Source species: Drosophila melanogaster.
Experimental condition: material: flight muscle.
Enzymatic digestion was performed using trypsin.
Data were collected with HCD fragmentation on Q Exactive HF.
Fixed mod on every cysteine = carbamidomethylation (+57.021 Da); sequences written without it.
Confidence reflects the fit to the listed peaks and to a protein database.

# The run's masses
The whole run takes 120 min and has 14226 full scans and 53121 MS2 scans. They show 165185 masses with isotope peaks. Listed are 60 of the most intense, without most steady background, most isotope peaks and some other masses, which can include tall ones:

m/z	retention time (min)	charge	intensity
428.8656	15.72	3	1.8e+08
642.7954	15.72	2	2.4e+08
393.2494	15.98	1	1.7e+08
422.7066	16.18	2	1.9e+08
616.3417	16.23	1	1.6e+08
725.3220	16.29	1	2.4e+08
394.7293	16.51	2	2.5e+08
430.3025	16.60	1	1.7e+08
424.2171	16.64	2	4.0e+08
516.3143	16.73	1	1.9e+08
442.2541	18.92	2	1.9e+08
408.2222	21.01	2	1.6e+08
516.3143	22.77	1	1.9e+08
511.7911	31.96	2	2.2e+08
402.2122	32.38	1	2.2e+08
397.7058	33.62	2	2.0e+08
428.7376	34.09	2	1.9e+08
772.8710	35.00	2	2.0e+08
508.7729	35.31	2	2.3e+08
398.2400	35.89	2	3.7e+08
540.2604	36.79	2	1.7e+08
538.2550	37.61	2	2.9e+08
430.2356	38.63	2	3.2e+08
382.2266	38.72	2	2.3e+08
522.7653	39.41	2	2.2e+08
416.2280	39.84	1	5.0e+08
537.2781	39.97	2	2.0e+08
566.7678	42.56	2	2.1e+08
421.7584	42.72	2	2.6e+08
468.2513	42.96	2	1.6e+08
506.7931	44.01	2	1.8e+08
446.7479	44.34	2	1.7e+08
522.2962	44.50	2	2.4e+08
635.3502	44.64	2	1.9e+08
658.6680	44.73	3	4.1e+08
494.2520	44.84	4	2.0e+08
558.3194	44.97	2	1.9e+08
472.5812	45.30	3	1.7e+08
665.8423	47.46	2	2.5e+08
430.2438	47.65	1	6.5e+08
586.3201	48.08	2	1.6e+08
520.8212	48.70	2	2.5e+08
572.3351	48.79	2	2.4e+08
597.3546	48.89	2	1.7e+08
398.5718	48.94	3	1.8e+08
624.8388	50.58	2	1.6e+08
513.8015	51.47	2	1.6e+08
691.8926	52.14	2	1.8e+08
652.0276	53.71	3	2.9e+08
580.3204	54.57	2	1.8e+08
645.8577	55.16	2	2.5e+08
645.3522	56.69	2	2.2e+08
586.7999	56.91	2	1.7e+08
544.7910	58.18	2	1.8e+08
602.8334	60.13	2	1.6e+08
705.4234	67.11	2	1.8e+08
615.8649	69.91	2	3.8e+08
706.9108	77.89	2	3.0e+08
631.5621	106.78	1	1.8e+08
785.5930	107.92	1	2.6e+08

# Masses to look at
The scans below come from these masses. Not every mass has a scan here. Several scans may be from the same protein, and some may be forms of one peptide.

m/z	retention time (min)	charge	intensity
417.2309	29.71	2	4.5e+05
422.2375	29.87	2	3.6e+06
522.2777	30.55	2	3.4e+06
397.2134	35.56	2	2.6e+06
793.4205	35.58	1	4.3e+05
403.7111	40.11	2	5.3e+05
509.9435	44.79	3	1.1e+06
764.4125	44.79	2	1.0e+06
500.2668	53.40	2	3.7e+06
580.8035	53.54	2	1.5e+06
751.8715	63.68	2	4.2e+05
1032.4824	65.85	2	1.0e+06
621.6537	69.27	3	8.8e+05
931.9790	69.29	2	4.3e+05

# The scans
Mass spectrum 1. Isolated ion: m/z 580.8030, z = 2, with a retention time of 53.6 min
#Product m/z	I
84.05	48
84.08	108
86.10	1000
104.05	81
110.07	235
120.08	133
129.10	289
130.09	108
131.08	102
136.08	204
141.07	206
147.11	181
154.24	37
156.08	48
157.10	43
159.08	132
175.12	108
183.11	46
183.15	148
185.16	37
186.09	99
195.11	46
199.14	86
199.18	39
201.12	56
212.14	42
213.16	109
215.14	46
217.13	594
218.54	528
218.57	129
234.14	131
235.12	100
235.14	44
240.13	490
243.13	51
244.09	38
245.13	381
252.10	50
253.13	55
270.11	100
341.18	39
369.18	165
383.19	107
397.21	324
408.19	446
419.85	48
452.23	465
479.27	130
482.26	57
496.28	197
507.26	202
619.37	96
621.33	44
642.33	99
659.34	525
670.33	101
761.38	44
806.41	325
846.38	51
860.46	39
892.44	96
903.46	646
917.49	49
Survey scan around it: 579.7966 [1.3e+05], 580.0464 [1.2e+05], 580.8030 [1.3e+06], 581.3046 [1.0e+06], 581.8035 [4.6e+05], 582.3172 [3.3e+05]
Ion assignments: [(147.11, "y1 +K"), (234.14, "y2 +S"), (397.21, "y3 +Y"), (496.28, "y4 +V"), (659.34, "y5 +Y"), (806.41, "y6 +F"), (903.46, "y7 +P"), (452.23, "y7(2+)"), (159.08, "b2 +GT"), (129.10, "y1-18"), (130.09, "y1-17"), (141.07, "b2-18"), (240.13, "b3-18"), (131.08, "a2"), (408.19, "int(PFY)"), (507.26, "int(VPFY)"), (670.33, "int(PFYVY)"), (84.08, "imm K-17"), (120.08, "imm F"), (136.08, "imm Y")]
Candidate: GTVPFYVYSK
Estimated probability: 0.99
From: Small ribosomal subunit protein uS5m (mRpS5, Q8SYP9)

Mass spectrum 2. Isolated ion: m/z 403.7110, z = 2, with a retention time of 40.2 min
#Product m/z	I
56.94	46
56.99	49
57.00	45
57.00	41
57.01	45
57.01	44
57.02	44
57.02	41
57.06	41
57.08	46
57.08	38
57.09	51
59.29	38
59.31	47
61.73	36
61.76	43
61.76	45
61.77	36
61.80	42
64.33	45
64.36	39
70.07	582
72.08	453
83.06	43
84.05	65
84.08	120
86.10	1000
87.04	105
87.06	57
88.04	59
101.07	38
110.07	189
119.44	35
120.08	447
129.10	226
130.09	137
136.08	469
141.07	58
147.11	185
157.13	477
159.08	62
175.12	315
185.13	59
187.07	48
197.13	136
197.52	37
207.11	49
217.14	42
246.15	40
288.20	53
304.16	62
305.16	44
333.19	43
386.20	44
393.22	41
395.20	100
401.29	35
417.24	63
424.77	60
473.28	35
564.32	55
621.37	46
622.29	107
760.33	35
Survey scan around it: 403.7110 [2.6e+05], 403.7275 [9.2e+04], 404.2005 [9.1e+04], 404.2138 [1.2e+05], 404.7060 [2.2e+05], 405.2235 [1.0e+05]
Ion assignments: no ion series assigned
Candidate: not identified

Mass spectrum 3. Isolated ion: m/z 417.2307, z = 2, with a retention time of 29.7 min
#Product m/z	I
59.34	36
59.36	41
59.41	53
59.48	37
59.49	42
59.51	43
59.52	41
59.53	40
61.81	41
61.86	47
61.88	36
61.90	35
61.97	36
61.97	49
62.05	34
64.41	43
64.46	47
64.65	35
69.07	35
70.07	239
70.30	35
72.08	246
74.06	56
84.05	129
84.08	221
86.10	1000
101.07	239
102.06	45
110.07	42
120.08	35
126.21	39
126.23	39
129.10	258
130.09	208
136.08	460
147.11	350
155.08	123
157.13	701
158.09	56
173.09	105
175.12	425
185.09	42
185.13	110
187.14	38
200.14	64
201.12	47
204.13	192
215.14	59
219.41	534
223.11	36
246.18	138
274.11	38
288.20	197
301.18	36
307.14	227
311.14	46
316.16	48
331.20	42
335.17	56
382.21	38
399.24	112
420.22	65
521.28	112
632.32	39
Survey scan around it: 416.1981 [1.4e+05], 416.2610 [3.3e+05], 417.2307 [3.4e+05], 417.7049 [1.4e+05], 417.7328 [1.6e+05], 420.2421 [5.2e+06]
Ion assignments: [(147.11, "y1 +K"), (307.14, "y2 +C"), (420.22, "y3 +I"), (521.28, "y4 +T"), (185.13, "b2 +AI"), (129.10, "y1-18"), (130.09, "y1-17"), (632.32, "y5-17"), (316.16, "y5-18(2+)"), (157.13, "a2"), (74.06, "imm T"), (84.05, "imm Q-17"), (84.08, "imm K-17"), (86.10, "imm L/I"), (101.07, "imm Q")]
Candidate: AIQTICK
Estimated probability: 0.98
From: Small ribosomal subunit protein uS5m (mRpS5, Q8SYP9)

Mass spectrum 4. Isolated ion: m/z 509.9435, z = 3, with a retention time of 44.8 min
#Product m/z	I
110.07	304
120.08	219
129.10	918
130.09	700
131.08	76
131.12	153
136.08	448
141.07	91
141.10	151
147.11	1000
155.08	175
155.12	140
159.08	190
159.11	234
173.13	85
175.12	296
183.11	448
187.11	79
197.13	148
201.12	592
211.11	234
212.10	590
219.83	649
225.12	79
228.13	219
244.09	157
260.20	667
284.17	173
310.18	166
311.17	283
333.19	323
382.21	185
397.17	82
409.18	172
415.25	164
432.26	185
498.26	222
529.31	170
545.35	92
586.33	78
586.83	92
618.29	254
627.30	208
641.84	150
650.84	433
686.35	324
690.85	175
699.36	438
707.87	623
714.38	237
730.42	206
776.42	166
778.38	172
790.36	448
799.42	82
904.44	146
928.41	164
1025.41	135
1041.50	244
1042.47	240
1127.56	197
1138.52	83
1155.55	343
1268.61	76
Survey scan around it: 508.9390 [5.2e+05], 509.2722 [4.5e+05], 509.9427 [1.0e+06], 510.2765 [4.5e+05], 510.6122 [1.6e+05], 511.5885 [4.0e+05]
Ion assignments: [(147.11, "y1 +K"), (260.20, "y2 +L"), (415.25, "y7(2+)"), (529.31, "y9(2+) +LD"), (586.33, "y10(2+) +N"), (650.84, "y11(2+) +E"), (707.87, "y12(2+) +N"), (228.13, "b2 +LN"), (1155.55, "b10"), (1268.61, "b11 +I"), (129.10, "y1-18"), (130.09, "y1-17"), (641.84, "y11-18(2+)"), (699.36, "y12-17(2+)"), (211.11, "b2-17"), (1138.52, "b10-17"), (586.83, "y10(2+) isotope")]
Candidate: LNENLDRENGILK
Estimated probability: 0.99
From: Small ribosomal subunit protein uS5m (mRpS5, Q8SYP9)

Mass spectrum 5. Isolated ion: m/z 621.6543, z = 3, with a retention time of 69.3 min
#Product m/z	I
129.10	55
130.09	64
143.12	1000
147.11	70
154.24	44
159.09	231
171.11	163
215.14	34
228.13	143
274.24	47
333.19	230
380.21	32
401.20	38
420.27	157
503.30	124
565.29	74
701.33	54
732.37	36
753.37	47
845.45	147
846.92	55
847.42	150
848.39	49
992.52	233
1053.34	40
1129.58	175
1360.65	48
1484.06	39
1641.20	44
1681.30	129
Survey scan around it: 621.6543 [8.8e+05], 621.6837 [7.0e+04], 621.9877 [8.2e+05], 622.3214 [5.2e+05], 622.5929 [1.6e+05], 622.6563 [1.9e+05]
Ion assignments: [(147.11, "y1 +K"), (333.19, "y2 +W"), (503.30, "y4 +GL"), (732.37, "y6 +ND"), (845.45, "y7 +L"), (992.52, "y8 +F"), (1129.58, "y9 +H"), (565.29, "y9(2+)"), (846.92, "y14(2+)"), (171.11, "b2 +GI"), (228.13, "b3 +G"), (1360.65, "b12"), (129.10, "y1-18"), (130.09, "y1-17"), (143.12, "a2"), (401.20, "int(GIET)"), (159.09, "imm W")]
Candidate: GIGIETYHFLNDGLWK
Estimated probability: 0.99
From: Malignant T-cell-amplified sequence 1 homolog (MCTS1, Q9W445)

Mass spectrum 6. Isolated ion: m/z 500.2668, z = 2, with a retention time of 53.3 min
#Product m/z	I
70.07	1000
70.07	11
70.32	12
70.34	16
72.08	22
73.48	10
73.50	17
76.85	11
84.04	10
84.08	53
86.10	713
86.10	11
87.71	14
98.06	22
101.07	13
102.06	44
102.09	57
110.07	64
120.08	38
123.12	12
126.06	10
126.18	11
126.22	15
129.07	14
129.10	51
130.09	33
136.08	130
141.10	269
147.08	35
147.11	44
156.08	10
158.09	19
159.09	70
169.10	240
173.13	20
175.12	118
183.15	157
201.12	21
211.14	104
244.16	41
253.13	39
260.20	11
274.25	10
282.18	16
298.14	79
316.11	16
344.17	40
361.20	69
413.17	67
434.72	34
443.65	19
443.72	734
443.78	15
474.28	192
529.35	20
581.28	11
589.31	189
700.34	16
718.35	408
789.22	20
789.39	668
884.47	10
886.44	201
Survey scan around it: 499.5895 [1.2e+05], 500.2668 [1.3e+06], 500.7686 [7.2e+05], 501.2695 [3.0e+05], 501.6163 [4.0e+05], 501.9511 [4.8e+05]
Ion assignments: [(175.12, "y1 +R"), (361.20, "y2 +W"), (474.28, "y3 +I"), (589.31, "y4 +D"), (718.35, "y5 +E"), (789.39, "y6 +A"), (886.44, "y7 +P"), (443.72, "y7(2+)"), (211.14, "b2 +LP"), (282.18, "b3 +A"), (158.09, "y1-17"), (344.17, "y2-17"), (700.34, "y5-18"), (434.72, "y7-18(2+)"), (183.15, "a2"), (141.10, "int(PA-28)"), (169.10, "int(PA)"), (298.14, "int(PAE)"), (316.11, "int(AED)"), (413.17, "int(PAED)"), (70.07, "imm P"), (84.04, "imm E-18"), (86.10, "imm L/I"), (102.06, "imm E"), (159.09, "imm W")]
Candidate: LPAEDIWR
Estimated probability: 0.99
From: Small ribosomal subunit protein uS5m (mRpS5, Q8SYP9)

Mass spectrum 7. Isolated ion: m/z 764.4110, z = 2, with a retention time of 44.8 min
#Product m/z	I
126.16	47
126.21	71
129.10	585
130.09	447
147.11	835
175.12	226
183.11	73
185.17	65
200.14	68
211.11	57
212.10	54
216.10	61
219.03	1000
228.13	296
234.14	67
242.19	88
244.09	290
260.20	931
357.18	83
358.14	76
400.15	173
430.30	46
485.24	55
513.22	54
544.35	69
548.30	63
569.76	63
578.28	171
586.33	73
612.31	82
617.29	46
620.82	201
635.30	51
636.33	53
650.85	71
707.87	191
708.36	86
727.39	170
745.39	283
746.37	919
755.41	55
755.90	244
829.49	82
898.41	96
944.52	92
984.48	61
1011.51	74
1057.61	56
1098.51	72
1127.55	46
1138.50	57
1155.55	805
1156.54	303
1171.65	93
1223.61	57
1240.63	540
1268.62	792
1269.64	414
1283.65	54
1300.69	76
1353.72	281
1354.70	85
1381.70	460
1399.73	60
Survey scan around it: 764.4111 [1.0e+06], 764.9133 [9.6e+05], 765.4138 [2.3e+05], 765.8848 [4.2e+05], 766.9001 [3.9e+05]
The same neutral mass as scan 4, in a different charge state and at about the same time. The peaks in common include that scan's b2, b10, b11, y1, y2, y10(2+), y11(2+) and y12(2+).
Ion assignments: [(147.11, "y1 +K"), (260.20, "y2 +L"), (430.30, "y4 +GI"), (544.35, "y5 +N"), (829.49, "y7 +RE"), (944.52, "y8 +D"), (1057.61, "y9 +L"), (1171.65, "y10 +N"), (586.33, "y10(2+)"), (1300.69, "y11 +E"), (650.85, "y11(2+)"), (707.87, "y12(2+) +N"), (228.13, "b2 +LN"), (357.18, "b3 +E"), (984.48, "b8"), (1098.51, "b9 +N"), (1155.55, "b10 +G"), (578.28, "b10(2+)"), (1268.62, "b11 +I"), (1381.70, "b12 +L"), (129.10, "y1-18"), (130.09, "y1-17"), (242.19, "y2-18"), (1283.65, "y11-17"), (211.11, "b2-17"), (1138.50, "b10-17"), (569.76, "b10-17(2+)"), (200.14, "a2"), (1127.55, "a10"), (1240.63, "a11"), (1353.72, "a12"), (755.41, "precursor-18(2+)"), (755.90, "precursor-17(2+)"), (216.10, "int(NE-28)"), (244.09, "int(NE)"), (358.14, "int(NEN)")]
Candidate: LNENLDRENGILK
Estimated probability: 0.99
From: Small ribosomal subunit protein uS5m (mRpS5, Q8SYP9)

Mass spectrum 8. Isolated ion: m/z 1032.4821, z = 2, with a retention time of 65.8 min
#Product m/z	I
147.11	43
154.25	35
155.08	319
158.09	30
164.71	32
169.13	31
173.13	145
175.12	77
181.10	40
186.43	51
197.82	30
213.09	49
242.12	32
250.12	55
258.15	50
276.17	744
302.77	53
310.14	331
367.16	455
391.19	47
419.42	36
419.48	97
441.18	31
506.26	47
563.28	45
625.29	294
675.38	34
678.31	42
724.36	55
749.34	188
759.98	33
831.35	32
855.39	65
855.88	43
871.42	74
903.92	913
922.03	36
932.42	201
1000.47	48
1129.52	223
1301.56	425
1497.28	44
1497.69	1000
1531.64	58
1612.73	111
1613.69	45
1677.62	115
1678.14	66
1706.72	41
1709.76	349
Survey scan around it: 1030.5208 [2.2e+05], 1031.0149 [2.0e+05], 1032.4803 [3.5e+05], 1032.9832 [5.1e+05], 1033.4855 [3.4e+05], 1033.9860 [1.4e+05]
Ion assignments: [(175.12, "y1 +R"), (276.17, "y2 +T"), (391.19, "y3 +D"), (625.29, "y5 +SF"), (724.36, "y6 +V"), (871.42, "y7 +F"), (1000.47, "y8 +E"), (1129.52, "y9 +E"), (1301.56, "y11 +GD"), (1497.69, "y13 +PV"), (749.34, "y13(2+)"), (1612.73, "y14 +D"), (1709.76, "y15 +P"), (855.39, "y15(2+)"), (903.92, "y16(2+) +P"), (932.42, "y17(2+) +G"), (258.15, "b3 +SIG"), (158.09, "y1-17"), (173.13, "a2"), (155.08, "int(GP)"), (213.09, "int(PD)"), (310.14, "int(PPD)"), (367.16, "int(GPPD)"), (506.26, "int(PPDPV)"), (563.28, "int(PPDPVG)")]
Candidate: SIGPPDPVGDEEFVSFDTR
Estimated probability: 0.99
From: Small ribosomal subunit protein uS5m (mRpS5, Q8SYP9)

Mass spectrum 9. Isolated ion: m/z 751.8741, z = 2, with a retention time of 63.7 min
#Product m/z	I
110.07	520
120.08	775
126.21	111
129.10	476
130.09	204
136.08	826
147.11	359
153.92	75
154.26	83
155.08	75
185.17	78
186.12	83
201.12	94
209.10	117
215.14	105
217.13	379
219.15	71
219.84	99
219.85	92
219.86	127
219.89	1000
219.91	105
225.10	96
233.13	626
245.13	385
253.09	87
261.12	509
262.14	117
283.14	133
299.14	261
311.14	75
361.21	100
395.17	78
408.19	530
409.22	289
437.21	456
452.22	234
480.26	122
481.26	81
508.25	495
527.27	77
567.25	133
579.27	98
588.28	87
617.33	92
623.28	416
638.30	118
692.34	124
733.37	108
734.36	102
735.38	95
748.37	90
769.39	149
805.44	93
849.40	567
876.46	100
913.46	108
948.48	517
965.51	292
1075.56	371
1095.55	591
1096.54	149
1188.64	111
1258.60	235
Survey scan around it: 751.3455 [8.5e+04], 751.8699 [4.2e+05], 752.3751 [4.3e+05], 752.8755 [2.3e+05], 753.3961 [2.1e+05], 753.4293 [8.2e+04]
Ion assignments: [(147.11, "y1 +K"), (262.14, "y2 +D"), (361.21, "y3 +V"), (617.33, "y5 +QQ"), (748.37, "y6 +M"), (849.40, "y7 +T"), (948.48, "y8 +V"), (1095.55, "y9 +F"), (1258.60, "y10 +Y"), (245.13, "b2 +FP"), (408.19, "b3 +Y"), (129.10, "y1-18"), (130.09, "y1-17"), (217.13, "a2"), (120.08, "imm F"), (136.08, "imm Y")]
Candidate: FPYFVTMQQVDK
Estimated probability: 0.99
From: Malignant T-cell-amplified sequence 1 homolog (MCTS1, Q9W445)

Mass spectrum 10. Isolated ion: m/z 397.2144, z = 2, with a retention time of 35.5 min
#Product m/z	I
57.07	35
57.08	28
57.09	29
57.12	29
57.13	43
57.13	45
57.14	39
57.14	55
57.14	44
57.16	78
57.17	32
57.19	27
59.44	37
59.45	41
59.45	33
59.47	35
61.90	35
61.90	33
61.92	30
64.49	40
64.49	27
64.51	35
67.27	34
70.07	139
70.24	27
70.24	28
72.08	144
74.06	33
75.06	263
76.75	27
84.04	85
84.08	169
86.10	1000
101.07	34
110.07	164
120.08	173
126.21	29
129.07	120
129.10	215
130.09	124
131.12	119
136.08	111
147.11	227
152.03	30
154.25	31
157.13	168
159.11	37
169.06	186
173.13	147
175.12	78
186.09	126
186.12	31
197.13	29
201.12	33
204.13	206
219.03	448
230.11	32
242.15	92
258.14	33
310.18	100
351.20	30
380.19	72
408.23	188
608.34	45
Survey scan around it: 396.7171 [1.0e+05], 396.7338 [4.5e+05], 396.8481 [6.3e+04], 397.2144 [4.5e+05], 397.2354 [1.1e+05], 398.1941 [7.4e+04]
Ion assignments: [(147.11, "y1 +K"), (204.13, "y2 +G"), (351.20, "y3 +F"), (408.23, "y4 +G"), (608.34, "y6 +SI"), (186.09, "b2 +GQ"), (129.10, "y1-18"), (130.09, "y1-17"), (186.12, "y2-18"), (169.06, "b2-17"), (258.14, "int(SIG)"), (84.04, "imm Q-17"), (84.08, "imm K-17"), (86.10, "imm L/I"), (101.07, "imm Q"), (120.08, "imm F")]
Candidate: GQSIGFGK
Estimated probability: 0.98
From: Small ribosomal subunit protein uS5m (mRpS5, Q8SYP9)

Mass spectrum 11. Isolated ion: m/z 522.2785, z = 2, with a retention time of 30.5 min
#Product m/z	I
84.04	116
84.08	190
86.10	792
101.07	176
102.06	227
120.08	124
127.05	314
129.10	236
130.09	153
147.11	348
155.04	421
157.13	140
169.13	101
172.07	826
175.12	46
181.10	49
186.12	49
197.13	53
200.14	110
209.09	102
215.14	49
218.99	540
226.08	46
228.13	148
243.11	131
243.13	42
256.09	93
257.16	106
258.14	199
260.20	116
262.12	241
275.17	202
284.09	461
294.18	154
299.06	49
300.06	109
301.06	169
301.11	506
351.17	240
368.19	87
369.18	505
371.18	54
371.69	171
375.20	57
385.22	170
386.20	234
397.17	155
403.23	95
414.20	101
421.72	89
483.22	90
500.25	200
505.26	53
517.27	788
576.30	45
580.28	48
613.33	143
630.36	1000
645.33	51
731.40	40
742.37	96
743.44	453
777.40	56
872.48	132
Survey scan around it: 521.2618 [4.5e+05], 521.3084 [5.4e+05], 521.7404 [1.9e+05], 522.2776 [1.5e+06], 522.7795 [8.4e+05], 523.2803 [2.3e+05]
Ion assignments: [(147.11, "y1 +K"), (275.17, "y2 +Q"), (403.23, "y3 +Q"), (517.27, "y4 +N"), (630.36, "y5 +I"), (743.44, "y6 +L"), (872.48, "y7 +E"), (172.07, "b2 +GN"), (301.11, "b3 +E"), (414.20, "b4 +L"), (129.10, "y1-18"), (130.09, "y1-17"), (257.16, "y2-18"), (258.14, "y2-17"), (385.22, "y3-18"), (386.20, "y3-17"), (500.25, "y4-17"), (613.33, "y5-17"), (155.04, "b2-17"), (284.09, "b3-17"), (397.17, "b4-17"), (200.14, "int(IN-28)"), (215.14, "int(EL-28)"), (228.13, "int(IN)"), (243.11, "int(NQ)"), (243.13, "int(EL)"), (84.04, "imm E-18"), (84.08, "imm K-17"), (86.10, "imm L/I"), (101.07, "imm Q"), (102.06, "imm E")]
Candidate: GNELINQQK
Estimated probability: 0.99
From: Small ribosomal subunit protein uS5m (mRpS5, Q8SYP9)

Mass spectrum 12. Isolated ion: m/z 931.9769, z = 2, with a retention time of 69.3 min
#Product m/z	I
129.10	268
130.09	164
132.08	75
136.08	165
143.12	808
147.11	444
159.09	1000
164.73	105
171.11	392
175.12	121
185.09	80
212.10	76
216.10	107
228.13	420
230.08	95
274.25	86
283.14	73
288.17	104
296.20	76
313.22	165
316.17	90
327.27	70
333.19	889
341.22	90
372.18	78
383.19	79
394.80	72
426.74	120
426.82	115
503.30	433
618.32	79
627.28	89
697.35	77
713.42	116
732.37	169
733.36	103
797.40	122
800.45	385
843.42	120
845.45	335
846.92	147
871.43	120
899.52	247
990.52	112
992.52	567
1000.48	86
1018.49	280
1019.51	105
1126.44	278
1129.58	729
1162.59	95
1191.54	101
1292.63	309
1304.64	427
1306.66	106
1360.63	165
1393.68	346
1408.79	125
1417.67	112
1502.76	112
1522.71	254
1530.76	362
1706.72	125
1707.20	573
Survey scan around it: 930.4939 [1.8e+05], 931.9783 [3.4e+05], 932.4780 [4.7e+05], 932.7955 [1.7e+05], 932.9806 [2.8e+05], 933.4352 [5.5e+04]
The same neutral mass as scan 5, at another charge and at about the same time. The peaks in common include that scan's y1, y2, y4, y6, y7, y8, y9 and y14(2+).
Ion assignments: [(147.11, "y1 +K"), (333.19, "y2 +W"), (503.30, "y4 +GL"), (618.32, "y5 +D"), (732.37, "y6 +N"), (845.45, "y7 +L"), (992.52, "y8 +F"), (1129.58, "y9 +H"), (1292.63, "y10 +Y"), (1393.68, "y11 +T"), (697.35, "y11(2+)"), (1522.71, "y12 +E"), (846.92, "y14(2+) +GI"), (171.11, "b2 +GI"), (228.13, "b3 +G"), (341.22, "b4 +I"), (871.43, "b8"), (1018.49, "b9 +F"), (1360.63, "b12 +LND"), (1417.67, "b13 +G"), (1530.76, "b14 +L"), (129.10, "y1-18"), (130.09, "y1-17"), (316.17, "y2-17"), (1000.48, "b9-18"), (143.12, "a2"), (313.22, "a4"), (1502.76, "a14"), (230.08, "int(ND)"), (136.08, "imm Y"), (159.09, "imm W")]
Candidate: GIGIETYHFLNDGLWK
Estimated probability: 0.99
From: Malignant T-cell-amplified sequence 1 homolog (MCTS1, Q9W445)

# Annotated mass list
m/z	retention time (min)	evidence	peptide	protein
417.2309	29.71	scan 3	AIQTICK	mRpS5
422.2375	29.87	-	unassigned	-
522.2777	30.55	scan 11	GNELINQQK	mRpS5
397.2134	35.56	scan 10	GQSIGFGK	mRpS5
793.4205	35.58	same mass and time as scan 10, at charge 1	GQSIGFGK	mRpS5
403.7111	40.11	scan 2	unassigned	-
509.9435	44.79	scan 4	LNENLDRENGILK	mRpS5
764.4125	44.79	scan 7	LNENLDRENGILK	mRpS5
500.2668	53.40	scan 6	LPAEDIWR	mRpS5
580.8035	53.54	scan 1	GTVPFYVYSK	mRpS5
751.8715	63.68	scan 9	FPYFVTMQQVDK	MCTS1
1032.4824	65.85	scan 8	SIGPPDPVGDEEFVSFDTR	mRpS5
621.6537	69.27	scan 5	GIGIETYHFLNDGLWK	MCTS1
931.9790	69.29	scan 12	GIGIETYHFLNDGLWK	MCTS1

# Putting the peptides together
- Scans 1, 3, 4, 6, 7, 8, 10 and 11: 7 peptides of Small ribosomal subunit protein uS5m (mRpS5, Q8SYP9). These scans cover residues 48-55, 84-91, 106-127, 156-174, 272-278 and 370-379 of its 407 residues.
- Scans 5, 9 and 12: 2 peptides of Malignant T-cell-amplified sequence 1 homolog (MCTS1, Q9W445). These scans cover residues 89-100 and 162-177 of its 182 residues.